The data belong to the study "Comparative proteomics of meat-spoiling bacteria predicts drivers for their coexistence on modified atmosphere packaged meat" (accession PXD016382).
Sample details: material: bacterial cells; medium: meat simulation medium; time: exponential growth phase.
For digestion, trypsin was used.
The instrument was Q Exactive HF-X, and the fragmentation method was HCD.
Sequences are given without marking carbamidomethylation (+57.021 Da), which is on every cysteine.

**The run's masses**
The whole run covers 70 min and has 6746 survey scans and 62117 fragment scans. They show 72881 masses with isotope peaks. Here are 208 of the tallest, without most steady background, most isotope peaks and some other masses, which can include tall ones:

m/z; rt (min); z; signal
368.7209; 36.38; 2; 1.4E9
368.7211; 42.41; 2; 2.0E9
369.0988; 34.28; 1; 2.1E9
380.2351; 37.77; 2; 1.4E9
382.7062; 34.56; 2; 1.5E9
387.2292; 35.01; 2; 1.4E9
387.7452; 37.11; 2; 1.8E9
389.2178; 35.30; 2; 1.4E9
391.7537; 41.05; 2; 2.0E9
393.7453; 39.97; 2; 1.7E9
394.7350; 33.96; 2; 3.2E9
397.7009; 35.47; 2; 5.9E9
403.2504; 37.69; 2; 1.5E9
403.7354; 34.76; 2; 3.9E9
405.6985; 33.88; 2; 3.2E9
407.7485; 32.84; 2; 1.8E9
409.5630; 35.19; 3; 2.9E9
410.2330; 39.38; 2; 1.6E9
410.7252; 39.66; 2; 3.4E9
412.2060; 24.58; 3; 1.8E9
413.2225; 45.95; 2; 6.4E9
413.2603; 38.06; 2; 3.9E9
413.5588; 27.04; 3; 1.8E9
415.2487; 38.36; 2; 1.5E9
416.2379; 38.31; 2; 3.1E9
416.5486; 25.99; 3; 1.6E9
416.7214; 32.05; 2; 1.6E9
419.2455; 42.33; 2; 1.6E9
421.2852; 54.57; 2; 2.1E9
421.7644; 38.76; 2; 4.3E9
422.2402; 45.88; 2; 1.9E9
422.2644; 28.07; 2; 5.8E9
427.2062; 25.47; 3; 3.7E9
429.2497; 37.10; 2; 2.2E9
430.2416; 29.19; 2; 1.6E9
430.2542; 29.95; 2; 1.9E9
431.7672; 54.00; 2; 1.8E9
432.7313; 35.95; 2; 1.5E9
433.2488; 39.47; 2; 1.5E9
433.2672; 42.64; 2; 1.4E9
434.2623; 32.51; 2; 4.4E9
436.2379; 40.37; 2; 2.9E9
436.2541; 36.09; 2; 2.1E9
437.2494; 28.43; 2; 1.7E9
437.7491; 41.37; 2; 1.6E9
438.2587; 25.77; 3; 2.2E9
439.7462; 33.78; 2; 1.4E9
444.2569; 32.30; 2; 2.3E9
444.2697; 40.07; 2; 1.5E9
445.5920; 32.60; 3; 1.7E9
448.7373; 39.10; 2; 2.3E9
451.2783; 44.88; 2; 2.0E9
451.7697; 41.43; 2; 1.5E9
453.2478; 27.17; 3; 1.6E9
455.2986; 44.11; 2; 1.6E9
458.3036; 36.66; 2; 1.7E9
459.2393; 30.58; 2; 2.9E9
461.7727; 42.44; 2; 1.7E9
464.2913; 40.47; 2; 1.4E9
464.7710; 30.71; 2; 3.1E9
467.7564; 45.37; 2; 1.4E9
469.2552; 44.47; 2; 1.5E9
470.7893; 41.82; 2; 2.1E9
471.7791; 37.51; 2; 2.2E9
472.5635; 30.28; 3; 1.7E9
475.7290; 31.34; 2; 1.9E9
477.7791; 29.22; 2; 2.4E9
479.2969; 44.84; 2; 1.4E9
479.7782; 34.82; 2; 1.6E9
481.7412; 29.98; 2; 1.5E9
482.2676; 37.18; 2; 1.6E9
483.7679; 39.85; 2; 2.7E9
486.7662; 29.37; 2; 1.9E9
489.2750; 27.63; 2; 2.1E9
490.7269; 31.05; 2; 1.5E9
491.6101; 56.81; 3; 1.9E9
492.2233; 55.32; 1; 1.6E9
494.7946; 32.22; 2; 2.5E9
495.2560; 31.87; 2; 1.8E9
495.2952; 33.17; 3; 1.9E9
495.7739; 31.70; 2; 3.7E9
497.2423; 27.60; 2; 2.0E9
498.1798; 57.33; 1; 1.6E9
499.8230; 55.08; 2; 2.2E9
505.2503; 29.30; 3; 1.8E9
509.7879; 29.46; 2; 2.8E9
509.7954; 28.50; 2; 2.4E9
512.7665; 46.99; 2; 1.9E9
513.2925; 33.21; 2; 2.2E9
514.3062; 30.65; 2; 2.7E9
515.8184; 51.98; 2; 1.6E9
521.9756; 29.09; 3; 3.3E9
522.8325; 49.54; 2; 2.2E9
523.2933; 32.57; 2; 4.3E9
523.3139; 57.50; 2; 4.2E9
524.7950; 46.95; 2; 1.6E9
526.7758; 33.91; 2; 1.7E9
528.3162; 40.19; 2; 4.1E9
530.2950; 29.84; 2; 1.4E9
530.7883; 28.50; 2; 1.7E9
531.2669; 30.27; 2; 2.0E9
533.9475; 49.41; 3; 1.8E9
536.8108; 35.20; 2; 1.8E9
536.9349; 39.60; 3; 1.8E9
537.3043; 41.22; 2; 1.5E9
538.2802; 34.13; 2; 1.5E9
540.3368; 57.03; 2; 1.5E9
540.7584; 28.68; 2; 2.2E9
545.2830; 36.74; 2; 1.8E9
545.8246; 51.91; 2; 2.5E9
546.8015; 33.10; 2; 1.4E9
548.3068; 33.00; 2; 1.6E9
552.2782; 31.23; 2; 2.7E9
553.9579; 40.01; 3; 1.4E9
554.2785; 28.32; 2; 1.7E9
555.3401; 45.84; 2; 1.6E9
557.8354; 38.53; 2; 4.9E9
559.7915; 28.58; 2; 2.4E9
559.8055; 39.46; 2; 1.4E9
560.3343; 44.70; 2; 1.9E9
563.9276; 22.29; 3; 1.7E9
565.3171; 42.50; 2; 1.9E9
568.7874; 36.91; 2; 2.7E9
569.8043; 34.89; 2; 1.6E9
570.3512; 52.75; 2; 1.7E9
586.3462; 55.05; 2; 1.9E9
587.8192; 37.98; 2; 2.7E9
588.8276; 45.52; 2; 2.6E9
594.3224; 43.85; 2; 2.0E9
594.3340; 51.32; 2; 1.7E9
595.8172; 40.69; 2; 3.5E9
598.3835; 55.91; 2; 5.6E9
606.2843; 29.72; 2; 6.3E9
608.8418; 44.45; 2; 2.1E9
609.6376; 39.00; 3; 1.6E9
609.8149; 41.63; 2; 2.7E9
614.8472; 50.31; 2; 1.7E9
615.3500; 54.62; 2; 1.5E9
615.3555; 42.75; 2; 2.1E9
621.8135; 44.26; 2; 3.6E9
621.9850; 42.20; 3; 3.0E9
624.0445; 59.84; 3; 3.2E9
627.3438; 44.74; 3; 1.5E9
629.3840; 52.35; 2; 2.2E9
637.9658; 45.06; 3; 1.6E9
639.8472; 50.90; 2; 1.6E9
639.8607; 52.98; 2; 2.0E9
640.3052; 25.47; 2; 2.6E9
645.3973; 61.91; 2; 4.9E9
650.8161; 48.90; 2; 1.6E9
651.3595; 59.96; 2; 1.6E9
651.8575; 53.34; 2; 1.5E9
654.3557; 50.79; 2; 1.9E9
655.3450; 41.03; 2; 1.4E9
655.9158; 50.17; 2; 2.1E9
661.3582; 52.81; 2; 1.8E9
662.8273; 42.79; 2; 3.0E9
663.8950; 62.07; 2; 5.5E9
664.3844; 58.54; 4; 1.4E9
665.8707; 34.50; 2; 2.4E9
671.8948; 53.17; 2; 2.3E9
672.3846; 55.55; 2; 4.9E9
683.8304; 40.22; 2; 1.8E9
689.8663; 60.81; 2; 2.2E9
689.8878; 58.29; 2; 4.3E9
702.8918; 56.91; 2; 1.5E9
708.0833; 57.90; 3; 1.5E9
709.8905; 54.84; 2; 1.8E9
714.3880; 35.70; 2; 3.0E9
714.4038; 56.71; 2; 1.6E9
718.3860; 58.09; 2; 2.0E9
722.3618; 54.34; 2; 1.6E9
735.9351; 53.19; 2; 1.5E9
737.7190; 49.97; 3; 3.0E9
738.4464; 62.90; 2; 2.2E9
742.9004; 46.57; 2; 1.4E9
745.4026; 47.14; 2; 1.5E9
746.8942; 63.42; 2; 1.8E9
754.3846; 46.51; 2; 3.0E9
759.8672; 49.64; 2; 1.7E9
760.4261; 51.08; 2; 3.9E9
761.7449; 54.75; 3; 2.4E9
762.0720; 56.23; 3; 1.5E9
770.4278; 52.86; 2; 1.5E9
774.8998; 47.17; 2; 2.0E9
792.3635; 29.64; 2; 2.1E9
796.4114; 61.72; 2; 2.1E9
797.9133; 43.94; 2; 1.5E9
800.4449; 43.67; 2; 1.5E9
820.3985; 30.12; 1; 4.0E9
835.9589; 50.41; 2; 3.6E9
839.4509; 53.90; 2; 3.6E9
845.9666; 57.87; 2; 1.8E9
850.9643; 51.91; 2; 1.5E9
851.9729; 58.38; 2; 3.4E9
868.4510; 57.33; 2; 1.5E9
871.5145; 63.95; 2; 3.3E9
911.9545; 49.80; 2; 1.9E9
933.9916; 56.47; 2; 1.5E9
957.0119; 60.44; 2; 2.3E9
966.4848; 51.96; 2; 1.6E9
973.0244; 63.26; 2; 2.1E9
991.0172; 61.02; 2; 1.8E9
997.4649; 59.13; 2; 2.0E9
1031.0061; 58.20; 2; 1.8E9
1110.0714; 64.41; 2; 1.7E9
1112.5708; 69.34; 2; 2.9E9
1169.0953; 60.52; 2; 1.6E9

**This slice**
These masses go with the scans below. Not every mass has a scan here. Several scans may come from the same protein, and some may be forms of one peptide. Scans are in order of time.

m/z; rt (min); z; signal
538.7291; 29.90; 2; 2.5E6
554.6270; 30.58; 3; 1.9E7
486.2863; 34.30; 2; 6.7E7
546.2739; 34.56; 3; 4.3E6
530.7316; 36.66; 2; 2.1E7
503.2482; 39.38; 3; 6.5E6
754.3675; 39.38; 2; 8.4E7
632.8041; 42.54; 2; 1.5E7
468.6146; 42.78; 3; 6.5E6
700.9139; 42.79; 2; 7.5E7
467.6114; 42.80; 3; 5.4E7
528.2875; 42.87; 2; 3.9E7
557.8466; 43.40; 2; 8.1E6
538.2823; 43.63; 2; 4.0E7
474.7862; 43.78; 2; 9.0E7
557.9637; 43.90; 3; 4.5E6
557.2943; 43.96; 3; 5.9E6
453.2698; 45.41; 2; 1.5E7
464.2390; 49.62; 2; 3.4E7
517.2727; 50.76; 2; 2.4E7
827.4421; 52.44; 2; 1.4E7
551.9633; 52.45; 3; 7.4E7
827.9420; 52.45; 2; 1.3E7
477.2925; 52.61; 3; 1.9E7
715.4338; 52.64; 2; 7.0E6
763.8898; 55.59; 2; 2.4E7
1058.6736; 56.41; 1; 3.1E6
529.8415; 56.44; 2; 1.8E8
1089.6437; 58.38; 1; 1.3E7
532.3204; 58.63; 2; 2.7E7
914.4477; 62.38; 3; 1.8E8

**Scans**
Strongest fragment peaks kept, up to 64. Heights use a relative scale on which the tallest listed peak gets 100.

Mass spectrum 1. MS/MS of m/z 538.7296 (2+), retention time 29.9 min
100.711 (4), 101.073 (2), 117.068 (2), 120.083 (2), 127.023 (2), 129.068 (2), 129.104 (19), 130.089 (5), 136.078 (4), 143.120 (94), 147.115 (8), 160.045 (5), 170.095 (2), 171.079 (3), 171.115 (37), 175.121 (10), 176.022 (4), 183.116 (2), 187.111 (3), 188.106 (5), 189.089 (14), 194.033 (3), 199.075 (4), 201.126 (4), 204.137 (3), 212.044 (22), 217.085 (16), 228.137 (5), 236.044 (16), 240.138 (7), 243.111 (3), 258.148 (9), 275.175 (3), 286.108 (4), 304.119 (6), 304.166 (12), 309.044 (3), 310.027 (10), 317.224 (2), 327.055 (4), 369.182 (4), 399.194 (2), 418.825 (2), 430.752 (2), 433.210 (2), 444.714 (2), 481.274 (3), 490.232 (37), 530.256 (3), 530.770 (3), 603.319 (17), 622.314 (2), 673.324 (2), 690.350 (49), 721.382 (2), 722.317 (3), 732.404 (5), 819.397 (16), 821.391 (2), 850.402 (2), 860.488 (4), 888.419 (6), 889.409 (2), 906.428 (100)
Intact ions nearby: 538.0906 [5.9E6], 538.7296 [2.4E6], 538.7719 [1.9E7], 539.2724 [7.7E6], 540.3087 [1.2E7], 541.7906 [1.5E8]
Peak annotations:
147.115	y1
275.175	y2
130.089	y1-NH3
258.148	y2-NH3
120.083	imm F
136.078	imm Y
Putative peptide: M[Oxidation]DFNDYQK
Reliability: very likely

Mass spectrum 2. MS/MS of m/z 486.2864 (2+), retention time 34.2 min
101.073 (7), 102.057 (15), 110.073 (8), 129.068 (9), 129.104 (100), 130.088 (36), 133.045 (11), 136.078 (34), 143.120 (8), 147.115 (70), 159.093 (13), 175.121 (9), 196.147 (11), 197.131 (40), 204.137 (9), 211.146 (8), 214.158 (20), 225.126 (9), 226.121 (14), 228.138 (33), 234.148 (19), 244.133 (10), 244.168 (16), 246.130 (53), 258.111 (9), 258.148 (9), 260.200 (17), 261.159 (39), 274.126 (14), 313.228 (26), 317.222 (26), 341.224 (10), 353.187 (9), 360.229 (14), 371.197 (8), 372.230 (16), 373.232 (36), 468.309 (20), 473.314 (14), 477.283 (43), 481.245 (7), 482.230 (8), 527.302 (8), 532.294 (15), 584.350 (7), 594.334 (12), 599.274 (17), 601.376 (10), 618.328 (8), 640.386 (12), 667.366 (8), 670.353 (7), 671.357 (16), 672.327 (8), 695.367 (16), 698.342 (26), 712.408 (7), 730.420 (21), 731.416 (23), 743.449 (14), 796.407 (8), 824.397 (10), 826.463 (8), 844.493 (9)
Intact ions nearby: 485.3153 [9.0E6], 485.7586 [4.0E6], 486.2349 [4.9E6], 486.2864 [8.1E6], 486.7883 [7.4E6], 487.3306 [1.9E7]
Peak annotations:
147.115	y1
261.159	y2
360.229	y3
473.314	y4
601.376	y5
730.420	y6
371.197	b3
129.104	y1-H2O
130.088	y1-NH3
244.133	y2-NH3
584.350	y5-NH3
712.408	y6-H2O
225.126	b2-NH3
353.187	b3-H2O
481.245	b4-H2O
482.230	b4-NH3
594.334	b5-H2O
101.073	a1
214.158	a2
477.283	parent-H2O++
341.224	internal-QLV
102.057	imm E
Putative peptide: QIEQLVNK
Reliability: likely
Lower-ranked matches: QLEQLVNK (long shot)
Leucine and isoleucine cannot be told apart here.

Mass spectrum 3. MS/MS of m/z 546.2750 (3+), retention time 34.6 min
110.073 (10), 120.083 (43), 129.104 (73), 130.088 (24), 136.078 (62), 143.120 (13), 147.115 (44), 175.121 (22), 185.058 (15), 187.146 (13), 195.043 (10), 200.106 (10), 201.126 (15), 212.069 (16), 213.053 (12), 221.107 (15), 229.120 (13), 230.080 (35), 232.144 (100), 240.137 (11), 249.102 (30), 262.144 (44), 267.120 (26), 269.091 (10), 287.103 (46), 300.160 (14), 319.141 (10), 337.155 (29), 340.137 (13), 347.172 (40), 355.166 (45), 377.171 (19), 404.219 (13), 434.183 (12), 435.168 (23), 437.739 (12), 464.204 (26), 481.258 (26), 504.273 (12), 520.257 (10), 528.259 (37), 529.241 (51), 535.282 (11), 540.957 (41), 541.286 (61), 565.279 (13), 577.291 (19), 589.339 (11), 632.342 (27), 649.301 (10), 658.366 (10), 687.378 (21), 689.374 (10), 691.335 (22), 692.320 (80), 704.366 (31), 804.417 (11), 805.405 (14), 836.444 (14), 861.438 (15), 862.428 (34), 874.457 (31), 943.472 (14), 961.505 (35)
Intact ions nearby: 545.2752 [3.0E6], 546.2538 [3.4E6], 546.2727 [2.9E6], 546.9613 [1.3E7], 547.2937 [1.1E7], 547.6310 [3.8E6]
Peak annotations: none
Putative peptide: no reliable match

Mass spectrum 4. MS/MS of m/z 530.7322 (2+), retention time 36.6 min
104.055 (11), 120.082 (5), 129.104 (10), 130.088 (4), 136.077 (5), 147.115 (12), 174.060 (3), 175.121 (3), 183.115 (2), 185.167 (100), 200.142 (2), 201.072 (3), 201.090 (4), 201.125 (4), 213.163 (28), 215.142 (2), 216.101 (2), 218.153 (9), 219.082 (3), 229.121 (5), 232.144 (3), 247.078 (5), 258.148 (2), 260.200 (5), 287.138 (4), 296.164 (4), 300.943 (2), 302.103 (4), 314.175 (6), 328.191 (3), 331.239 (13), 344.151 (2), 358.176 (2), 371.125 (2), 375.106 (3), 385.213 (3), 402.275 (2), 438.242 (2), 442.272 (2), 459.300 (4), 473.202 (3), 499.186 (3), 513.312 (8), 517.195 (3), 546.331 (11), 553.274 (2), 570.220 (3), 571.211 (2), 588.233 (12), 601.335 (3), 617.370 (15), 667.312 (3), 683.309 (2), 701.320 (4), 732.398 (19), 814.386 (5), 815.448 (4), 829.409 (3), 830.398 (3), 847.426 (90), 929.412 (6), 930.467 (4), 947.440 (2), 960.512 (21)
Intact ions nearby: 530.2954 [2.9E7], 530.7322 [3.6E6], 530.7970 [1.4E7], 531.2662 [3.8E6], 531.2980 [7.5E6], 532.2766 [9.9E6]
Peak annotations:
147.115	y1
438.242	y3
553.274	y4
667.312	y5
814.386	y6
929.412	y7
247.078	b2
129.104	y1-H2O
130.088	y1-NH3
258.148	y2-NH3
219.082	a2
104.055	imm M
120.082	imm F
136.077	imm Y
Putative peptide: MDFNDYQK
Reliability: very likely

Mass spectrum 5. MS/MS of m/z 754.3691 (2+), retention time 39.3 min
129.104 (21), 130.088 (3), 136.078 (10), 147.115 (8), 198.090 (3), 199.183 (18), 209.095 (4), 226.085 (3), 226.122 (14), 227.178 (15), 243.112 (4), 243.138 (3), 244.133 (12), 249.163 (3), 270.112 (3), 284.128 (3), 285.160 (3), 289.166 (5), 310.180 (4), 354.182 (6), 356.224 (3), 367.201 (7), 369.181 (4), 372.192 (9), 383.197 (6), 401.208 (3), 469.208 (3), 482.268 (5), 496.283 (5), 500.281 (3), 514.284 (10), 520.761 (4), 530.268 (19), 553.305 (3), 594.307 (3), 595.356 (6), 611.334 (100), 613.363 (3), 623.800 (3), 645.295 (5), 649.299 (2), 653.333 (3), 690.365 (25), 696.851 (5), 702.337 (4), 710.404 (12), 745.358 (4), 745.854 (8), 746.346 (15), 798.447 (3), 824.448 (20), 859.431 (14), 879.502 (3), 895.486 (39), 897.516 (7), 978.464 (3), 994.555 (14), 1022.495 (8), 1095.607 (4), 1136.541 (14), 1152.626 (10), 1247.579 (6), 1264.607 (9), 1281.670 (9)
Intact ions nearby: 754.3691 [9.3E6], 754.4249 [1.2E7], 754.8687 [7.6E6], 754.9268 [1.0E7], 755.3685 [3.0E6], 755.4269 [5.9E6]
Peak annotations:
147.115	y1
310.180	y2
367.201	y3
530.268	y4
645.295	y5
746.346	y6
859.431	y7
1022.495	y8
1136.541	y9
1264.607	y10
696.851	y11++
244.133	b2
372.192	b3
649.299	b5
978.464	b8
129.104	y1-H2O
130.088	y1-NH3
1247.579	y10-NH3
623.800	y10-H2O++
226.122	b2-H2O
354.182	b3-H2O
469.208	b4-NH3
745.358	parent-H2O++
745.854	parent-NH3++
136.078	imm Y
Putative peptide: DKQNYLTDYGYK
Reliability: near certain
Further peaks fit a co-eluting peptide: ILEGTVANVPPQGGR (2+), giving b2 227.178, y3 289.166, b3 356.224, y6 611.334, b6 613.363, y7 710.404, b8 798.447, y8 824.448, y9 895.486, b9 897.516, y10 994.555, y11 1095.607, y12 1152.626, y13 1281.670

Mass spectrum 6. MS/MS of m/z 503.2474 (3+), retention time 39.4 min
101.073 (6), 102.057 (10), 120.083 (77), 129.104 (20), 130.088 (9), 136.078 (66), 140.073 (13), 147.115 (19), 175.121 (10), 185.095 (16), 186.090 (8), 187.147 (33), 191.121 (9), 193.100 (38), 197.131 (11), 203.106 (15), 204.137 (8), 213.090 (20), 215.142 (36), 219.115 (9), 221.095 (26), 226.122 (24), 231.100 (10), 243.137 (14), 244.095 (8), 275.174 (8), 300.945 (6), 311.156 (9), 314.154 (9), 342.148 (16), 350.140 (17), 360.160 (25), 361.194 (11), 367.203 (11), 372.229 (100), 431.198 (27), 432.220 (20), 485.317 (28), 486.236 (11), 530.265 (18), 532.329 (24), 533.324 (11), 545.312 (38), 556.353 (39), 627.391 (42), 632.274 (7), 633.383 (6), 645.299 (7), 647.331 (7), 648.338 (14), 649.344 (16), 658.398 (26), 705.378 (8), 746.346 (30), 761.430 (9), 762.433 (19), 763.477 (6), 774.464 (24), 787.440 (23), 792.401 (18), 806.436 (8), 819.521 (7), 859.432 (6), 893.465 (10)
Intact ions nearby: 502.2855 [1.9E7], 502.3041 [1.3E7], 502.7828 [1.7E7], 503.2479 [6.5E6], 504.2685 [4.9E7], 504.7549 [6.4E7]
The same neutral mass as scan 5, at another charge and at about the same time. Shared peaks include scan 5's y1, y3, y4, y5, y6 and y7.
Peak annotations:
147.115	y1
367.203	y3
530.265	y4
645.299	y5
746.346	y6
859.432	y7
486.236	b4
432.220	b7++
129.104	y1-H2O
130.088	y1-NH3
226.122	b2-H2O
632.274	b5-NH3
101.073	imm Q
136.078	imm Y
Putative peptide: DKQNYLTDYGYK
Reliability: near certain
Further peaks fit a co-eluting peptide: ETFAALPQK (2+), giving b2 231.100, y2 275.174, y3 372.229, y4 485.317, y5 556.353, y6 627.391, y7 774.464

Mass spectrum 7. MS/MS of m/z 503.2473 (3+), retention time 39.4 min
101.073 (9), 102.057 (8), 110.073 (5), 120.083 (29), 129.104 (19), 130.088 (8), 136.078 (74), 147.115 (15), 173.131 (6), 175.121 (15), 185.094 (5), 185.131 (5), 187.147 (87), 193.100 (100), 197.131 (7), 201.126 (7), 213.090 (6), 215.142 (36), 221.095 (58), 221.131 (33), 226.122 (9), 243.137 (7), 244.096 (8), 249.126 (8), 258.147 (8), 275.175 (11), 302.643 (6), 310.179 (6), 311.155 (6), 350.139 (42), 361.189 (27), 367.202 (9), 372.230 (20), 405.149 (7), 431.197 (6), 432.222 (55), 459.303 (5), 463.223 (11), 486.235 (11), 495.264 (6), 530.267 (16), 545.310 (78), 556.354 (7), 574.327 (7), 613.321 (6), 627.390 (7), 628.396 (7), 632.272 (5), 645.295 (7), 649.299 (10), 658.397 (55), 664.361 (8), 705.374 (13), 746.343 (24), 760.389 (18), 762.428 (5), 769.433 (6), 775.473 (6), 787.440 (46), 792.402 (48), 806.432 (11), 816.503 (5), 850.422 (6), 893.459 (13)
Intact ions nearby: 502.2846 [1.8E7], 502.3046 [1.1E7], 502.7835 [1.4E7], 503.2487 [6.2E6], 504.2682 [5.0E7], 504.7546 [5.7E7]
The same precursor as scan 6 and at about the same time. Recurring here: scan 6's b4, b7++, y1, y3, y4, y5 and y6.
Peak annotations:
147.115	y1
310.179	y2
367.202	y3
530.267	y4
645.295	y5
746.343	y6
486.235	b4
649.299	b5
432.222	b7++
129.104	y1-H2O
130.088	y1-NH3
226.122	b2-H2O
632.272	b5-NH3
101.073	imm Q
136.078	imm Y
Putative peptide: DKQNYLTDYGYK
Reliability: near certain

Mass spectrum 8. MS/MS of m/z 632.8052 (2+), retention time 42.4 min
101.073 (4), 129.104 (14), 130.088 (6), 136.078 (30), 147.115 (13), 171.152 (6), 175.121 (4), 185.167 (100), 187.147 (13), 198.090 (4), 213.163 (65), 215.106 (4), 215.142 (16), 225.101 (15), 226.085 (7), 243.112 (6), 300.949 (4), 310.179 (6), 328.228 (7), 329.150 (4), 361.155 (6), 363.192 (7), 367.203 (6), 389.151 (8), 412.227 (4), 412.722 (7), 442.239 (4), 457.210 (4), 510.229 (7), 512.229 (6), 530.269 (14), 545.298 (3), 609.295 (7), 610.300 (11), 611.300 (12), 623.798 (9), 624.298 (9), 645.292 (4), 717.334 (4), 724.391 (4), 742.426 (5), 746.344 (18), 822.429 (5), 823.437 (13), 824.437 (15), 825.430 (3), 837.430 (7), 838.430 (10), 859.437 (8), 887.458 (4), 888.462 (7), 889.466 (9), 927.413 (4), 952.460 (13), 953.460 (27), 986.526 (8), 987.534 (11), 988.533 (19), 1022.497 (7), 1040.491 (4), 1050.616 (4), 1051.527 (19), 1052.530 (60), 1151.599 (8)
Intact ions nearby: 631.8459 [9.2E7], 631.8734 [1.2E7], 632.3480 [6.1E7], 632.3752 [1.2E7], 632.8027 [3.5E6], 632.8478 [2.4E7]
Compared with scan 7, the neutral mass is about 243.12 Da lighter. Shared peaks include that scan's y1, y2, y3, y4, y5 and y6. Shifted by that mass: that scan's b4 to 243.112 (b2 here).
Peak annotations:
147.115	y1
310.179	y2
367.203	y3
530.269	y4
645.292	y5
746.344	y6
859.437	y7
1022.497	y8
243.112	b2
129.104	y1-H2O
130.088	y1-NH3
225.101	b2-H2O
226.085	b2-NH3
389.151	b3-NH3
717.334	b6-H2O
101.073	a1
623.798	parent-H2O++
624.298	parent-NH3++
136.078	imm Y
Putative peptide: QNYLTDYGYK
Reliability: near certain
Further peaks fit a co-eluting peptide: IVVDNIVM[Oxidation]SEK (2+), giving b2 213.163, y3 363.192, y4 510.229, y5 609.295, b9 987.534

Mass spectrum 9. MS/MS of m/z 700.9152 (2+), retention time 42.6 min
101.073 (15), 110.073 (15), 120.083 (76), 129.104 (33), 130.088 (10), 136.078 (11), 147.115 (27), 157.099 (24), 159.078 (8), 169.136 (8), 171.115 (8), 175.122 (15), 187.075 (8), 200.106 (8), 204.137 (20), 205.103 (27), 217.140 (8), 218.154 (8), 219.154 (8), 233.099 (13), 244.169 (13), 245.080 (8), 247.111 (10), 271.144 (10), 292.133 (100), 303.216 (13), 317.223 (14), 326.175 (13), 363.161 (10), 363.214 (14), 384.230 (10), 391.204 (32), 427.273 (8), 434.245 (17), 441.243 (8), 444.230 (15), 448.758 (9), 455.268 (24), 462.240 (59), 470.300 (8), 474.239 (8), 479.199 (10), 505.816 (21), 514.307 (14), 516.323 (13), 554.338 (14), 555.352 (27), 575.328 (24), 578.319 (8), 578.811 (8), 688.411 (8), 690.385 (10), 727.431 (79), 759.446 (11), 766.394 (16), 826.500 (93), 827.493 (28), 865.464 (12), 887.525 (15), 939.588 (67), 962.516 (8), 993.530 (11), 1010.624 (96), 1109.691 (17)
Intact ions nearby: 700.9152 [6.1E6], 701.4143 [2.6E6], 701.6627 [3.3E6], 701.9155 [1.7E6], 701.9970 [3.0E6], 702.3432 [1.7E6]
Peak annotations:
147.115	y1
204.137	y2
514.307	y5
727.431	y7
826.500	y8
939.588	y9
470.300	y9++
1010.624	y10
505.816	y10++
1109.691	y11
555.352	y11++
292.133	b3
391.204	b4
462.240	b5
575.328	b6
887.525	b9
129.104	y1-H2O
130.088	y1-NH3
444.230	b5-H2O
434.245	a5
157.099	internal-VG
171.115	internal-VA
271.144	internal-NVG
120.083	imm F
Putative peptide: SGFVAIVGRPNVGK
Reliability: near certain

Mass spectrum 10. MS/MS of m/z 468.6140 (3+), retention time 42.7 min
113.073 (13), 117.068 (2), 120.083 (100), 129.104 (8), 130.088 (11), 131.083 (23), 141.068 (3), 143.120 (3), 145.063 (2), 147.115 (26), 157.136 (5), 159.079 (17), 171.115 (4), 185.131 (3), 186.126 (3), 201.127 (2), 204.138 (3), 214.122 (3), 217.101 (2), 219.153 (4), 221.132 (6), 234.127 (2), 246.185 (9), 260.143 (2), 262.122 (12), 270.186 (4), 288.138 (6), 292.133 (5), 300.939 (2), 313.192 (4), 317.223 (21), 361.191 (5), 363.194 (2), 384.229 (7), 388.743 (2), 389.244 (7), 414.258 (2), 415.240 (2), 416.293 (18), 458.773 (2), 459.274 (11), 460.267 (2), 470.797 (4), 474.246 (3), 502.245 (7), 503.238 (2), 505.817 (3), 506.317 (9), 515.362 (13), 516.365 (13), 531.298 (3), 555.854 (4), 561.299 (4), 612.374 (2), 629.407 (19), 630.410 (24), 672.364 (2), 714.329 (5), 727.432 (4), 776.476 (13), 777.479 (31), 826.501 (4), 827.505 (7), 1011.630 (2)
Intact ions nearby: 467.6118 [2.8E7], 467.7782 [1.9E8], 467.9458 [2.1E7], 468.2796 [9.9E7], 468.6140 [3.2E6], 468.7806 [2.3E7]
Peak annotations:
147.115	y1
204.138	y2
727.432	y7
826.501	y8
505.817	y10++
145.063	b2
292.133	b3
129.104	y1-H2O
130.088	y1-NH3
186.126	y2-H2O
117.068	a2
270.186	internal-IVG
120.083	imm F
506.317	y10++ isotope
827.505	y8 isotope
Putative peptide: SGFVAIVGRPNVGK at M+3
Reliability: very likely

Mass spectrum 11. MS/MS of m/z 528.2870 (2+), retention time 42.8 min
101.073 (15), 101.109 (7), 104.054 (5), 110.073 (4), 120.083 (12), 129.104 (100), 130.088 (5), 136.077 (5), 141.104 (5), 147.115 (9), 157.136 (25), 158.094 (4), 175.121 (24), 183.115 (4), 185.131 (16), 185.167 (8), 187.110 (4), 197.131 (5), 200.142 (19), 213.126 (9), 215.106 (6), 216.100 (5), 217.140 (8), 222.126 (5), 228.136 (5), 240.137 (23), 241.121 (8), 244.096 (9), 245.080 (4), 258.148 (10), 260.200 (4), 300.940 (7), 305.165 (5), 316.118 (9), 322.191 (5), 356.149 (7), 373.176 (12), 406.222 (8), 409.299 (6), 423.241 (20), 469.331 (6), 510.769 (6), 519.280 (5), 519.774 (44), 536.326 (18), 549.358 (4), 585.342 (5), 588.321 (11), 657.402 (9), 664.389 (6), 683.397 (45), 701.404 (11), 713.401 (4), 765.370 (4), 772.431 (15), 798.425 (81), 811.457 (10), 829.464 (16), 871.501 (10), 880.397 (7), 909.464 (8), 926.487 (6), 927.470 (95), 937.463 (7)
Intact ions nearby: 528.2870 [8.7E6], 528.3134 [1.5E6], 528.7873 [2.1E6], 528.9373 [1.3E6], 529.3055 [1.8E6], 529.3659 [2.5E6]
Peak annotations:
175.121	y1
322.191	y2
423.241	y3
536.326	y4
683.397	y5
798.425	y6
927.470	y7
258.148	b2
373.176	b3
158.094	y1-NH3
305.165	y2-NH3
909.464	y7-H2O
240.137	b2-H2O
241.121	b2-NH3
356.149	b3-NH3
101.109	a1
519.280	parent-H2O++
519.774	parent-NH3++
245.080	internal-ED
120.083	imm F
Putative peptide: KEDFITFR
Reliability: near certain

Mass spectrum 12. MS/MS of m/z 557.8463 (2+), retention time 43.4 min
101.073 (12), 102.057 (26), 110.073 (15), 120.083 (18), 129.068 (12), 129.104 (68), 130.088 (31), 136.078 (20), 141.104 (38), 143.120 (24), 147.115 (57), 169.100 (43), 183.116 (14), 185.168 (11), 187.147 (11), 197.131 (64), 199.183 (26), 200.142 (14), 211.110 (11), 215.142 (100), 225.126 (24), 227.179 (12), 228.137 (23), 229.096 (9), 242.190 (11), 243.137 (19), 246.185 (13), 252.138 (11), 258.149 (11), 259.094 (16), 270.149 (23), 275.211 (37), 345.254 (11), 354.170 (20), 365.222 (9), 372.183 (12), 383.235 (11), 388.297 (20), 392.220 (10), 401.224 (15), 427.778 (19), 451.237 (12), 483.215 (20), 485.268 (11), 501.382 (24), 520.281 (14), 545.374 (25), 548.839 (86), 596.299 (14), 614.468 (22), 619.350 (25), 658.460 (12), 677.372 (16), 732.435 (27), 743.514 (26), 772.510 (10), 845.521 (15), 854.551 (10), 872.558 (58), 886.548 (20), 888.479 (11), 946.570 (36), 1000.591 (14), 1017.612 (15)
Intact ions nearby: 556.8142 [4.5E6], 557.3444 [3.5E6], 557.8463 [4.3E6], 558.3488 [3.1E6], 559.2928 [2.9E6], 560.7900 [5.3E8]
Peak annotations:
147.115	y1
275.211	y2
388.297	y3
501.382	y4
614.468	y5
743.514	y6
872.558	y7
243.137	b2
372.183	b3
129.104	y1-H2O
130.088	y1-NH3
854.551	y7-H2O
427.778	y7-H2O++
225.126	b2-H2O
354.170	b3-H2O
483.215	b4-H2O
596.299	b5-H2O
102.057	a1
215.142	a2
548.839	parent-H2O++
199.183	internal-LL-CO
227.179	internal-LL
242.190	internal-IK
259.094	internal-EE
485.268	internal-IEEL
Putative peptide: EIEELLIKK
Reliability: near certain
Further peaks fit a co-eluting peptide: INNNISIVVK (2+), giving b2 228.137, y2 246.185, y3 345.254, y5 545.374, y6 658.460, y8 886.548, y9 1000.591

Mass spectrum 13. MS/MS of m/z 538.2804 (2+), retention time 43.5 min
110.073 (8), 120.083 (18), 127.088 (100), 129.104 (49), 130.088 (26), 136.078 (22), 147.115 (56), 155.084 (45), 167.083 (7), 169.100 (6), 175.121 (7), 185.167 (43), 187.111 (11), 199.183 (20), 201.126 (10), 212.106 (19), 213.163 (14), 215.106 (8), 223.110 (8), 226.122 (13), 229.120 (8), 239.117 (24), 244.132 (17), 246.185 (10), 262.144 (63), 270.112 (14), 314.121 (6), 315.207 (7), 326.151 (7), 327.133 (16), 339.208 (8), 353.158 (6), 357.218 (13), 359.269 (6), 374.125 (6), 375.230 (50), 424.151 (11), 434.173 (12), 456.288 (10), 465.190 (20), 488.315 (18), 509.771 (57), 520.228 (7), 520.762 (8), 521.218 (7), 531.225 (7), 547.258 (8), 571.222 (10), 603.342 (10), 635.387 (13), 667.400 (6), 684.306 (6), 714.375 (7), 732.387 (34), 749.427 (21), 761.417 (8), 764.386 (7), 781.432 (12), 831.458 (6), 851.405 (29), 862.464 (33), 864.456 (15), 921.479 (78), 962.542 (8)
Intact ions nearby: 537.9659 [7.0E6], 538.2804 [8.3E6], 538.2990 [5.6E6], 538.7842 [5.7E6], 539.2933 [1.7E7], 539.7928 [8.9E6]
Peak annotations:
147.115	y1
262.144	y2
375.230	y3
488.315	y4
635.387	y5
749.427	y6
864.456	y7
921.479	y8
509.771	y9++
155.084	b2
212.106	b3
327.133	b4
129.104	y1-H2O
130.088	y1-NH3
244.132	y2-H2O
357.218	y3-H2O
424.151	b5-NH3
571.222	b6-NH3
684.306	b7-NH3
127.088	a2
201.126	internal-ID-CO
229.120	internal-ID
270.112	internal-PGD
434.173	internal-GDNF
531.225	internal-PGDNF
120.083	imm F
Putative peptide: GPGDNFIIDK
Reliability: near certain
Further peaks fit a co-eluting peptide: VDKLPNNVEEDLVK (3+), giving b2 215.106, y2 246.185, y3 359.269, b4 456.288, y5 603.342, y6 732.387, b7 781.432, y7 831.458

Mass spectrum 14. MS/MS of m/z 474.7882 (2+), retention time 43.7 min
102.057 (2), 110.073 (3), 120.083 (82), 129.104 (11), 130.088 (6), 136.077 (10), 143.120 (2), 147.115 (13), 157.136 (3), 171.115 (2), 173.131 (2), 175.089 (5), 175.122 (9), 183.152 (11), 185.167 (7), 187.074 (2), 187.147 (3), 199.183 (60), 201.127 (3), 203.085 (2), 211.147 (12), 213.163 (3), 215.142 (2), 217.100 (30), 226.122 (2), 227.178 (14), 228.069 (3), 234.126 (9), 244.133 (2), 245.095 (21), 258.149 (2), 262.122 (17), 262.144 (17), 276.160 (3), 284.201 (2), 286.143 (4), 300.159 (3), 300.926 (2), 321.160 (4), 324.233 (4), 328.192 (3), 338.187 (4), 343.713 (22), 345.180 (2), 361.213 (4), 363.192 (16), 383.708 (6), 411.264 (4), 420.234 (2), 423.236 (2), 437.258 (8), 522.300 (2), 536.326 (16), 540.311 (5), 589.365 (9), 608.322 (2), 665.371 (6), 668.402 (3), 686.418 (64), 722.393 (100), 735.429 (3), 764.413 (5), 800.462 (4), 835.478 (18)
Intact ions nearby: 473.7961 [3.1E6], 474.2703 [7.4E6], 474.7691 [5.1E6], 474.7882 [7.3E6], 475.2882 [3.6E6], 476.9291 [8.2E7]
Peak annotations:
175.122	y1
338.187	y2
437.258	y3
536.326	y4
665.371	y5
722.393	y6
835.478	y7
227.178	b2
284.201	b3
321.160	y2-NH3
420.234	y3-NH3
199.183	a2
286.143	internal-GEV
300.159	internal-LGE
328.192	internal-EVV
102.057	imm E
136.077	imm Y
Putative peptide: LLGEVVYR
Reliability: near certain

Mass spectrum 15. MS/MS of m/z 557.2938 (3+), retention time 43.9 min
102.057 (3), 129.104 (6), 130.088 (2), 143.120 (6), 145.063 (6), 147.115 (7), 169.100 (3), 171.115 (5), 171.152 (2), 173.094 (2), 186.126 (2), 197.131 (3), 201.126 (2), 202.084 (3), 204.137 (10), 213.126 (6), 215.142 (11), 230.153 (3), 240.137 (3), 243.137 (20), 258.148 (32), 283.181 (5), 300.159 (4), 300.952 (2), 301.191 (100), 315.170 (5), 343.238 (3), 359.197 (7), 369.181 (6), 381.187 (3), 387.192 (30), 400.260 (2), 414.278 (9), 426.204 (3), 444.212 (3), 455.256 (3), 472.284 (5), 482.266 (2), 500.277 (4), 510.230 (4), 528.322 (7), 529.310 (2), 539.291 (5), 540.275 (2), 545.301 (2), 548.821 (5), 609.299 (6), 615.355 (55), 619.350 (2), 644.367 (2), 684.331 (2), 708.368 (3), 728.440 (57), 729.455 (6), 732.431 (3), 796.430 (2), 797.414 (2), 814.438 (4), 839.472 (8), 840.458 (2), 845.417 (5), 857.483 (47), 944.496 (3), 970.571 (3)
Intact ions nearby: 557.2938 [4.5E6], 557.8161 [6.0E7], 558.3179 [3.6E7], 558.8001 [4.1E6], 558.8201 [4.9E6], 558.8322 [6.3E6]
Peak annotations:
147.115	y1
381.187	y3
510.230	y4
609.299	y5
708.368	y6
129.104	y1-H2O
130.088	y1-NH3
230.153	y2-CH4SO
545.301	y5-CH4SO
644.367	y6-CH4SO
944.496	b9-H2O
102.057	a1
Putative peptide: EEIPHSVAVVVESM[Oxidation]K
Reliability: very likely
Further peaks fit a co-eluting peptide: SGLEISNLPGK (2+), giving b2 145.063, y2 204.137, b3 258.148, y3 301.191, b4 387.192, y4 414.278, b5 500.277, y5 528.322, y6 615.355, y7 728.440, b8 814.438, y8 857.483, y9 970.571

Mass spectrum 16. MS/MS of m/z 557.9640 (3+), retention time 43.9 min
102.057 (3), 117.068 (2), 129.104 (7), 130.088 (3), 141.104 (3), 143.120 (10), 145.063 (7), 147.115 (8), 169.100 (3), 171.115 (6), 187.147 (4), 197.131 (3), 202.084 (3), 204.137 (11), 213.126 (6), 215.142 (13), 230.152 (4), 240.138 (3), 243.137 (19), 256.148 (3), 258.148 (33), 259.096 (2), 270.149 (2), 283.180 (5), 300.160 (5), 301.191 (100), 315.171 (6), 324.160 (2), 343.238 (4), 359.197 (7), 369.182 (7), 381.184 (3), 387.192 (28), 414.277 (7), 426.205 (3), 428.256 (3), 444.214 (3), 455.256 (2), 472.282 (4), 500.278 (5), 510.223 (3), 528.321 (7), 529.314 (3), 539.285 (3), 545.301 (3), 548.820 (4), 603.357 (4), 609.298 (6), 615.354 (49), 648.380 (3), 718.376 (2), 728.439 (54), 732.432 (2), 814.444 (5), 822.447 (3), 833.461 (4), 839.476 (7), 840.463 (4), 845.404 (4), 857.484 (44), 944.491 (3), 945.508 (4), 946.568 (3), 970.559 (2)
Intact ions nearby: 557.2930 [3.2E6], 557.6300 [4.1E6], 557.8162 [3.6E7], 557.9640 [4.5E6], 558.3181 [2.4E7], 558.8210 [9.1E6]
Peak annotations:
147.115	y1
381.184	y3
510.223	y4
609.298	y5
259.096	b2
129.104	y1-H2O
130.088	y1-NH3
230.152	y2-CH4SO
545.301	y5-CH4SO
944.491	b9-H2O
102.057	a1
Putative peptide: EEIPHSVAVVVESM[Oxidation]K at M+2
Reliability: toss-up

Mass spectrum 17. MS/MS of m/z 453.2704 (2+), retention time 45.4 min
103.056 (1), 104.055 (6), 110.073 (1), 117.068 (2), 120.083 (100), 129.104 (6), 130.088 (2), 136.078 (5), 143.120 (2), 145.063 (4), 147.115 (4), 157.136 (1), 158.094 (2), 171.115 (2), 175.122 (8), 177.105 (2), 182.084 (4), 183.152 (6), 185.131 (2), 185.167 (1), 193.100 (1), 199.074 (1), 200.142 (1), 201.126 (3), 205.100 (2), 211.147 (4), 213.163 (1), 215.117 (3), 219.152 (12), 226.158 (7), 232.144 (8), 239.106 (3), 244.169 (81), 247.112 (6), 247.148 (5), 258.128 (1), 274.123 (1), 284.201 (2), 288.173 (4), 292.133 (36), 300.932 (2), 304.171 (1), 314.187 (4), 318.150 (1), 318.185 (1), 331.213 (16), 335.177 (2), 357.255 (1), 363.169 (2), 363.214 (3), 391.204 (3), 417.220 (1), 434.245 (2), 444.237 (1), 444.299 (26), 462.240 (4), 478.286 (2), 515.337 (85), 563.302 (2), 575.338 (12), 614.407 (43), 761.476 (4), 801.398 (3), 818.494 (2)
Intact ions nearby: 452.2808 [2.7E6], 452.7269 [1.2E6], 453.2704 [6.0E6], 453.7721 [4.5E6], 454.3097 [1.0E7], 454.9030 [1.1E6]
Relative to scan 9, the neutral mass is about 495.29 Da lighter. Shared peaks include scan 9's b3, b4 and b5. Shifted by that mass: that scan's y7 to 232.144 (y2 here), y8 to 331.213 (y3 here), y9 to 444.299 (y4 here), y10 to 515.337 (y5 here), y11 to 614.407 (y6 here).
Peak annotations:
175.122	y1
232.144	y2
331.213	y3
444.299	y4
515.337	y5
614.407	y6
761.476	y7
818.494	y8
145.063	b2
292.133	b3
391.204	b4
462.240	b5
158.094	y1-NH3
215.117	y2-NH3
314.187	y3-NH3
274.123	b3-H2O
117.068	a2
434.245	a5
143.120	internal-VA-CO
157.136	internal-AI-CO
171.115	internal-VA
177.105	internal-GF-CO
185.131	internal-AI
185.167	internal-IV-CO
205.100	internal-GF
213.163	internal-IV
219.152	internal-FV-CO
247.148	internal-FV
284.201	internal-VAI
304.171	internal-GFV
318.185	internal-FVA
120.083	imm F
Putative peptide: SGFVAIVGR
Reliability: near certain

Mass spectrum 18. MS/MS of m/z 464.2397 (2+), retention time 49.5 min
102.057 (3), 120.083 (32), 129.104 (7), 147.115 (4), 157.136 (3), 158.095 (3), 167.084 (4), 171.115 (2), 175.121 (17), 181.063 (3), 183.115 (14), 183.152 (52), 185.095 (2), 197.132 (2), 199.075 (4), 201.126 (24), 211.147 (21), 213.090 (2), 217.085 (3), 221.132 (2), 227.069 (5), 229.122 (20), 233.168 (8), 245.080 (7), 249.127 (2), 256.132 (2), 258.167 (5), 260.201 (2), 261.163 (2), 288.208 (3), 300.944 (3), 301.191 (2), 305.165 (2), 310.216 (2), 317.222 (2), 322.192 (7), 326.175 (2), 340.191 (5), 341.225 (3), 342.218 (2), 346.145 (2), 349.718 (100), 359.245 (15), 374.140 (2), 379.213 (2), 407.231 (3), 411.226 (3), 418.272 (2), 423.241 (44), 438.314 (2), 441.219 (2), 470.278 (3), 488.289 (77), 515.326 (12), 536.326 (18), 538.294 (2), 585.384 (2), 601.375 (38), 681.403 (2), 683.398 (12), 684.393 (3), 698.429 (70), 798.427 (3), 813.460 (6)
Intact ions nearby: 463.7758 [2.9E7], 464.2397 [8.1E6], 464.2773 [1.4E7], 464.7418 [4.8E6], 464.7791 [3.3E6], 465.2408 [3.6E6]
Relative to scan 11, this peptide measures about 128.09 Da lighter. The peaks in common include scan 11's y1, y2, y3, y4, y5 and y6. Moved by the same mass: that scan's b3 to 245.080 (b2 here).
Peak annotations:
175.121	y1
322.192	y2
423.241	y3
536.326	y4
683.398	y5
798.427	y6
245.080	b2
158.095	y1-NH3
305.165	y2-NH3
227.069	b2-H2O
374.140	b3-H2O
102.057	a1
217.085	a2
120.083	imm F
Putative peptide: EDFITFR
Reliability: near certain
Further peaks fit a co-eluting peptide: LDPIEALR (2+), giving b2 229.122, y2 288.208, b3 326.175, y3 359.245, y4 488.289, y5 601.375, y6 698.429, y7 813.460

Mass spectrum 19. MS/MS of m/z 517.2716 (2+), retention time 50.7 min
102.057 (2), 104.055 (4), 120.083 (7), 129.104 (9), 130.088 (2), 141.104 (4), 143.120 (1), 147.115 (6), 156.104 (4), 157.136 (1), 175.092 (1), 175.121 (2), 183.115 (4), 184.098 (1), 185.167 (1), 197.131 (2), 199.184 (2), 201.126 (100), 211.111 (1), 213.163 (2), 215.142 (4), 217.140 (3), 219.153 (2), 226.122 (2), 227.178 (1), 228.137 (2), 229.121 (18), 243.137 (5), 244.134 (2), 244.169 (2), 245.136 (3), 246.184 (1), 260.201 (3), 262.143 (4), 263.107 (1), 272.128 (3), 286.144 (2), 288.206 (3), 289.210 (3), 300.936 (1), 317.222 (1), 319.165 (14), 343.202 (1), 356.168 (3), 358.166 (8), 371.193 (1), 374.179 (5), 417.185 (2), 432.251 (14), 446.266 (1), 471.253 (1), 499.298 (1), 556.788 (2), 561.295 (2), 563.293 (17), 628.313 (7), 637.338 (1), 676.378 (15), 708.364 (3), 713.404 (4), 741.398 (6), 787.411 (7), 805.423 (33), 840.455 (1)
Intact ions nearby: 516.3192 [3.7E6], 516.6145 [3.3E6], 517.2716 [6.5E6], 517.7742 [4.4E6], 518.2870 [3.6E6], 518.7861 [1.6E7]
Peak annotations:
147.115	y1
262.143	y2
319.165	y3
432.251	y4
563.293	y5
676.378	y6
805.423	y7
229.121	b2
358.166	b3
471.253	b4
129.104	y1-H2O
130.088	y1-NH3
244.134	y2-H2O
787.411	y7-H2O
211.111	b2-H2O
201.126	a2
215.142	internal-IE-CO
217.140	internal-IM-CO
243.137	internal-IE
245.136	internal-IM
286.144	internal-LGD
356.168	internal-EIM-H2O
374.179	internal-EIM
417.185	internal-MLGD
102.057	imm E
104.055	imm M
Putative peptide: DIEIMLGDK
Reliability: near certain
Further peaks fit a co-eluting peptide: LRDDAGIVFDADKI (3+), giving y2 260.201, y4 446.266, y5 561.295, b6 628.313, y6 708.364, b7 741.398

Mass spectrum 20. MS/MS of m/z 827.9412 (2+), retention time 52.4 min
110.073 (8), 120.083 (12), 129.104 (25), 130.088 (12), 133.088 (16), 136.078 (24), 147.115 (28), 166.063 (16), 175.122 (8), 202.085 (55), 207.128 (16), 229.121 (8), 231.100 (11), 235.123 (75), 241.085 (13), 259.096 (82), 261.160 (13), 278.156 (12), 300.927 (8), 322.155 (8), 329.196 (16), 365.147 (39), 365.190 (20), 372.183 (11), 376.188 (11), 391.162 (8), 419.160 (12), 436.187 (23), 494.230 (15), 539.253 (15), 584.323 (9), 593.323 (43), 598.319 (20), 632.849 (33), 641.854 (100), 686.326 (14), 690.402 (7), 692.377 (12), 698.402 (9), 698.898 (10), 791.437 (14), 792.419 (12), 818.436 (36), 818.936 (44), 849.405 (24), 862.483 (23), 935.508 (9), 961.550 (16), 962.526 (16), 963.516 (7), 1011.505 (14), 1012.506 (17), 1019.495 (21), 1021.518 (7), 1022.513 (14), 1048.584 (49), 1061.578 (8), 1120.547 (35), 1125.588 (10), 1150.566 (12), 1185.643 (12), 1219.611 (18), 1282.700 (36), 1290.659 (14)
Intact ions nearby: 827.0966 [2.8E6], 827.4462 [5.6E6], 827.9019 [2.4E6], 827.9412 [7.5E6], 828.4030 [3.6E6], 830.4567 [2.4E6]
Peak annotations:
147.115	y1
278.156	y2
365.190	y3
494.230	y4
692.377	y6
791.437	y7
862.483	y8
961.550	y9
1048.584	y10
1185.643	y11
593.323	y11++
1282.700	y12
641.854	y12++
698.402	y13++
259.096	b2
372.183	b3
1061.578	b10
129.104	y1-H2O
130.088	y1-NH3
584.323	y11-H2O++
632.849	y12-H2O++
241.085	b2-H2O
231.100	a2
818.436	parent-H2O++
207.128	internal-PH-CO
229.121	internal-VE
235.123	internal-PH
322.155	internal-PHS
110.073	imm H
698.898	y13++ isotope
818.936	parent-H2O++ isotope
Putative peptide: EEIPHSVAVVVESMK at M+1
Reliability: near certain

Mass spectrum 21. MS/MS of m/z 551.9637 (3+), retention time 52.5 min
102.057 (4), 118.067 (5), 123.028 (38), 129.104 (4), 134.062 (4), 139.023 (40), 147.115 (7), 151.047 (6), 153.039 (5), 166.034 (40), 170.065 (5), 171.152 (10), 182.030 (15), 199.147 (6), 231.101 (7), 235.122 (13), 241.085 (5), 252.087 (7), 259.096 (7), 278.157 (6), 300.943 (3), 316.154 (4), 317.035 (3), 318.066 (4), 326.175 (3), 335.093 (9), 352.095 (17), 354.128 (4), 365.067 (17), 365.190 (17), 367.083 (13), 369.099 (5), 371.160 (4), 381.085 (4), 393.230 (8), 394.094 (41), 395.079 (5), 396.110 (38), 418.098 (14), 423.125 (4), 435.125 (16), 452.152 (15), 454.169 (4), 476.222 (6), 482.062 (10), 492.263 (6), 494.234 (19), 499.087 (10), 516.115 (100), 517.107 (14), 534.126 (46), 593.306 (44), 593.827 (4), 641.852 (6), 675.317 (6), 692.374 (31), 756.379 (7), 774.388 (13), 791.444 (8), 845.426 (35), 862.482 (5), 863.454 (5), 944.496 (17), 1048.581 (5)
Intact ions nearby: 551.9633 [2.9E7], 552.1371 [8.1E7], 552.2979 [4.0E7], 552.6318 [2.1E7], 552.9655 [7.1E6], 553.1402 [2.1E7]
Relative to scan 15, the neutral mass is about 15.99 Da lighter. The peaks in common include scan 15's y1. Shifted by that mass: scan 15's y3 to 365.190, y4 to 494.234, y5 to 593.306, y6 to 692.374.
Peak annotations:
147.115	y1
278.157	y2
365.190	y3
494.234	y4
593.306	y5
692.374	y6
791.444	y7
862.482	y8
1048.581	y10
641.852	y12++
259.096	b2
129.104	y1-H2O
476.222	y4-H2O
241.085	b2-H2O
675.317	b6-H2O
774.388	b7-H2O
845.426	b8-H2O
944.496	b9-H2O
102.057	a1
231.101	a2
316.154	internal-VES
492.263	internal-PHSVA
Putative peptide: EEIPHSVAVVVESMK
Reliability: near certain

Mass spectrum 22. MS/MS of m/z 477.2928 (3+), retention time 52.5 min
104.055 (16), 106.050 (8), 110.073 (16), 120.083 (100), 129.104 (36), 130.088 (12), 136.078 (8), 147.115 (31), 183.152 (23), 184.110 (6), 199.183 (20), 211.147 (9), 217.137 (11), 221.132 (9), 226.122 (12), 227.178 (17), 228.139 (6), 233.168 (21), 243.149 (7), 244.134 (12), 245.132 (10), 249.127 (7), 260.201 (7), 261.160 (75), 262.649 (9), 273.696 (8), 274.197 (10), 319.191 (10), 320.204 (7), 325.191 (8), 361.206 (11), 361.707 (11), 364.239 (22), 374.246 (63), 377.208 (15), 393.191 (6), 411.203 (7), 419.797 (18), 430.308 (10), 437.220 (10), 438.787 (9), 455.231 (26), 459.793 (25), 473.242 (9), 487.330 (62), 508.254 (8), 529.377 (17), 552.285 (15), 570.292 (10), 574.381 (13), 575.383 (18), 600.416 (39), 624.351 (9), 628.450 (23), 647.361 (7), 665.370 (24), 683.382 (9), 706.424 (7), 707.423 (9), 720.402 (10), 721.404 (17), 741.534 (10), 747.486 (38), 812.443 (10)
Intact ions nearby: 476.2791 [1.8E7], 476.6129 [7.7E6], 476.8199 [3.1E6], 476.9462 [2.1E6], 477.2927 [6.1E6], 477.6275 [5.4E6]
Peak annotations:
147.115	y1
261.160	y2
374.246	y3
487.330	y4
600.416	y5
747.486	y6
473.242	b4
570.292	b5
683.382	b6
129.104	y1-H2O
130.088	y1-NH3
243.149	y2-H2O
244.134	y2-NH3
455.231	b4-H2O
552.285	b5-H2O
665.370	b6-H2O
812.443	b7-H2O
183.152	internal-PI-CO
199.183	internal-LI-CO
211.147	internal-PI
227.178	internal-LI
228.139	internal-IN
120.083	imm F
Putative peptide: ENKTPIFLIINK
Reliability: near certain
Further peaks fit a co-eluting peptide: NPLVVGILK (2+), giving y2 260.201, b3 325.191, y4 430.308, y5 529.377, y6 628.450, y7 741.534

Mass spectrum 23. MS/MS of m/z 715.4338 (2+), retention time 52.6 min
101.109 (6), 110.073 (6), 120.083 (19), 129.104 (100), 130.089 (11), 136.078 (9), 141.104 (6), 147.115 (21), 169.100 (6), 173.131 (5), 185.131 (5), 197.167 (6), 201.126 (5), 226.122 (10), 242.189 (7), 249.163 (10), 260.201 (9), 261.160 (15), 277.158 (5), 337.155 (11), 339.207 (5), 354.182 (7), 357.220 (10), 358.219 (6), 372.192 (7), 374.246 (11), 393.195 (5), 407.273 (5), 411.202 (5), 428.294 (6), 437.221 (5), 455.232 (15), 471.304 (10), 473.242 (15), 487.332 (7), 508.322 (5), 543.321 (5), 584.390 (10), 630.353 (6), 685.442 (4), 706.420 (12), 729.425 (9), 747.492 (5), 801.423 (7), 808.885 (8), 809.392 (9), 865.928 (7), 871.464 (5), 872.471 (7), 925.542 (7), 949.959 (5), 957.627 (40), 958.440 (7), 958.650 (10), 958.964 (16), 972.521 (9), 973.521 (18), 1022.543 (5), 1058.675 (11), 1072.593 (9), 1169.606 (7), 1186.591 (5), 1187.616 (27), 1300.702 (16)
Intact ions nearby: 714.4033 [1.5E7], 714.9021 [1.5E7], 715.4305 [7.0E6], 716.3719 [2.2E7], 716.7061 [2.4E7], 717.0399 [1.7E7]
Same neutral mass as scan 22, in a different charge state and at about the same time. Shared peaks include scan 22's b4, y1, y2, y3, y4 and y6.
Peak annotations:
147.115	y1
261.160	y2
374.246	y3
487.332	y4
747.492	y6
957.627	y8
1058.675	y9
372.192	b3
473.242	b4
129.104	y1-H2O
130.089	y1-NH3
357.220	y3-NH3
354.182	b3-H2O
455.232	b4-H2O
358.219	internal-PIF
471.304	internal-PIFL
584.390	internal-PIFLI
101.109	imm K
120.083	imm F
Putative peptide: ENKTPIFLIINK
Reliability: near certain

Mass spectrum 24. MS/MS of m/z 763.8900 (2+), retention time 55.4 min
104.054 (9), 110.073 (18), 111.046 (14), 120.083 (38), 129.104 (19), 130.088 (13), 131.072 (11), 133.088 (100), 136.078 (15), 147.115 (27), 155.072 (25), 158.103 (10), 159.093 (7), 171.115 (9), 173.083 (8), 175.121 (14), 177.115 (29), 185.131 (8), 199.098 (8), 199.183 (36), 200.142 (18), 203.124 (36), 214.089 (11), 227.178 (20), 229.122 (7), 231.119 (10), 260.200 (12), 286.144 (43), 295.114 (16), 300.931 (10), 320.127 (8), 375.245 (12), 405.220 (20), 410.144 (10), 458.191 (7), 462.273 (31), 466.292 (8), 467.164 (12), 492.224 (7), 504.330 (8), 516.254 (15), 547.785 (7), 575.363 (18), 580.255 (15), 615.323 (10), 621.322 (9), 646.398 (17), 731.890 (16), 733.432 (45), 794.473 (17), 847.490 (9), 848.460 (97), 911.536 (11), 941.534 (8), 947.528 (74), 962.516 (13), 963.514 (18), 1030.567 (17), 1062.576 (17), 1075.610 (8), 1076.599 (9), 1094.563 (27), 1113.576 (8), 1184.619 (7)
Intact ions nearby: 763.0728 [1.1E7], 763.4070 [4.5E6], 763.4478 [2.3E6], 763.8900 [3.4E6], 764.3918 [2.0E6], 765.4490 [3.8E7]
Peak annotations:
175.121	y1
462.273	y4
575.363	y5
646.398	y6
733.432	y7
848.460	y8
947.528	y9
1094.563	y10
547.785	y10++
621.322	y11++
171.115	b2
286.144	b3
580.255	b5
1030.567	y10-CH4SO
516.254	b5-CH4SO
615.323	b6-CH4SO
731.890	parent-CH4SO++
320.127	internal-GDF
410.144	internal-DFM[Oxidation]
467.164	internal-GDFM[Oxidation]
104.054	imm M
120.083	imm F
Putative peptide: LGDFM[Oxidation]VDSALSSLR
Reliability: near certain

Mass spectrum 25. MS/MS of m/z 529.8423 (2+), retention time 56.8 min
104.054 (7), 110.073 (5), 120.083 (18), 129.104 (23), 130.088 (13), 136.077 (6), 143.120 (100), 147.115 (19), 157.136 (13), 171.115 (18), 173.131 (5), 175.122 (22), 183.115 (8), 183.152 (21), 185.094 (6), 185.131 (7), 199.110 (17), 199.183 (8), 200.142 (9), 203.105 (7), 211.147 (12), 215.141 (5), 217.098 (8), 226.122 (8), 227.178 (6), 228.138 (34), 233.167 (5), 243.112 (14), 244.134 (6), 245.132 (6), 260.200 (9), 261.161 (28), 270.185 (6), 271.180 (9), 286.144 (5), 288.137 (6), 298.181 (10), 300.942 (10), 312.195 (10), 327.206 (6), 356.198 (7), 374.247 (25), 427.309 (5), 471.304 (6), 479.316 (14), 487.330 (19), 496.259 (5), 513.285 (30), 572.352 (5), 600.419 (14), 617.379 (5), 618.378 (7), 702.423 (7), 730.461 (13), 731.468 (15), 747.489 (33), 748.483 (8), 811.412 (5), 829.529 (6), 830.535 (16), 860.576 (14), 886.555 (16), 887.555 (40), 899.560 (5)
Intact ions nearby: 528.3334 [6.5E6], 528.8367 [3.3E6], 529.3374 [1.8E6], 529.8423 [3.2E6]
Relative to scan 23, this peptide measures about 371.18 Da lighter. Shared peaks include scan 23's y1, y2, y3, y4 and y6.
Peak annotations:
147.115	y1
261.161	y2
374.247	y3
487.330	y4
600.419	y5
747.489	y6
860.576	y7
479.316	y8++
199.110	b2
312.195	b3
572.352	b5
129.104	y1-H2O
130.088	y1-NH3
244.134	y2-NH3
730.461	y6-NH3
171.115	a2
471.304	internal-PIFL
120.083	imm F
Putative peptide: TPIFLIINK
Reliability: near certain

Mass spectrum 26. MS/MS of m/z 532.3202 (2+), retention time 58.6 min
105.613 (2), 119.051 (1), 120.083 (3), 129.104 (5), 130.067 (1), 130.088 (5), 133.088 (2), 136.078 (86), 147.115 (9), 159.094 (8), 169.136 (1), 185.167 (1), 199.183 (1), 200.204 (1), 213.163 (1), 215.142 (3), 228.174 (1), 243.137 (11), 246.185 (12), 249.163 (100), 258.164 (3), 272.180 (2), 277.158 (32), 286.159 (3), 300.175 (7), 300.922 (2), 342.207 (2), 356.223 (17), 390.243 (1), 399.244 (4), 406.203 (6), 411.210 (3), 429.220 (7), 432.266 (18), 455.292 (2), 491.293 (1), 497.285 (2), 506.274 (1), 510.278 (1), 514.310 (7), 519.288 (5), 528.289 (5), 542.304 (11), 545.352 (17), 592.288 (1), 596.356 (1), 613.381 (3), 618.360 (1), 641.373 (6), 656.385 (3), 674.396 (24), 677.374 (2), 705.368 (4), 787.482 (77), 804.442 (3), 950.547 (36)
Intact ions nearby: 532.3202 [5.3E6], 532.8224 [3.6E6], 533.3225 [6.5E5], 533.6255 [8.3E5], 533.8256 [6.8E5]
Peak annotations:
147.115	y1
246.185	y2
432.266	y3
545.352	y4
674.396	y5
787.482	y6
950.547	y7
277.158	b2
390.243	b3
519.288	b4
129.104	y1-H2O
130.088	y1-NH3
228.174	y2-H2O
656.385	y5-H2O
249.163	a2
491.293	a4
215.142	internal-LE-CO
243.137	internal-LE
258.164	internal-WV-CO
272.180	internal-LW-CO
286.159	internal-WV
300.175	internal-LW
356.223	internal-LEL
399.244	internal-LWV
406.203	internal-YLE
411.210	internal-ELW-H2O
429.220	internal-ELW
528.289	internal-ELWV
542.304	internal-LELW
136.078	imm Y
159.094	imm W
Putative peptide: IYLELWVK
Reliability: near certain

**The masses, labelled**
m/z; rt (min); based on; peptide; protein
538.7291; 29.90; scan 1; M[Oxidation]DFNDYQK; Nucleotide pyrophosphohydrolase (A0A2R8A087)
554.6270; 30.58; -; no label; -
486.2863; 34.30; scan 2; QIEQLVNK (I or L uncertain); Uncharacterized protein (A0A5F0MED6)
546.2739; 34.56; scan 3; no label; -
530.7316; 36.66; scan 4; MDFNDYQK; Nucleotide pyrophosphohydrolase (A0A2R8A087)
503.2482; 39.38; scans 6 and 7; DKQNYLTDYGYK; era
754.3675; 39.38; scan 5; DKQNYLTDYGYK; era
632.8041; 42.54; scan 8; QNYLTDYGYK; era
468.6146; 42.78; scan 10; SGFVAIVGRPNVGK at M+3; era
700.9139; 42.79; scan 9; SGFVAIVGRPNVGK; era
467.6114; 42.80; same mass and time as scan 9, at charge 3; SGFVAIVGRPNVGK; era
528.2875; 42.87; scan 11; KEDFITFR; Uncharacterized protein (A0A5F0MED6)
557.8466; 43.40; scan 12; EIEELLIKK; Uncharacterized protein (A0A5F0MED6)
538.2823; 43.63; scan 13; GPGDNFIIDK; era
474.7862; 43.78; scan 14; LLGEVVYR; Uncharacterized protein (A0A5F0MED6)
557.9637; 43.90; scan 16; EEIPHSVAVVVESM[Oxidation]K at M+2 (only a guess); era, if the peptide is right
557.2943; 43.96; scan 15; EEIPHSVAVVVESM[Oxidation]K; era
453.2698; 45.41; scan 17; SGFVAIVGR; era
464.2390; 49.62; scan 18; EDFITFR; Uncharacterized protein (A0A5F0MED6)
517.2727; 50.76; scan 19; DIEIMLGDK; era
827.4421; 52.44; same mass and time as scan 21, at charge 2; EEIPHSVAVVVESMK; era
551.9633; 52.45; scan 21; EEIPHSVAVVVESMK; era
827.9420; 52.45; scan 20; EEIPHSVAVVVESMK at M+1; era
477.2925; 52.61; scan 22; ENKTPIFLIINK; era
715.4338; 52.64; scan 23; ENKTPIFLIINK; era
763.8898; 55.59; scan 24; LGDFM[Oxidation]VDSALSSLR; era
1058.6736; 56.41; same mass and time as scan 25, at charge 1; TPIFLIINK; era
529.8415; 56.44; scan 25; TPIFLIINK; era
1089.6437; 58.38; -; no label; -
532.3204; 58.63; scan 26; IYLELWVK; era
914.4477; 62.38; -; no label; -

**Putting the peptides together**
- Scans 2, 11, 12, 14 and 18: 5 peptides of Uncharacterized protein (CKN69_08030, A0A5F0MED6). These scans cover residues 9-32 and 50-57 of its 60 residues.
- Scans 5, 6, 7, 8, 9, 10, 13, 15, 17, 19, 20, 21, 22, 23, 24, 25 and 26: 11 peptides of GTPase Era (era, A0AAW8RC94). These scans cover residues 6-19, 71-84, 100-109, 112-123, 205-219, 261-277 and 284-295 of its 299 residues. Scan 16 may belong here too.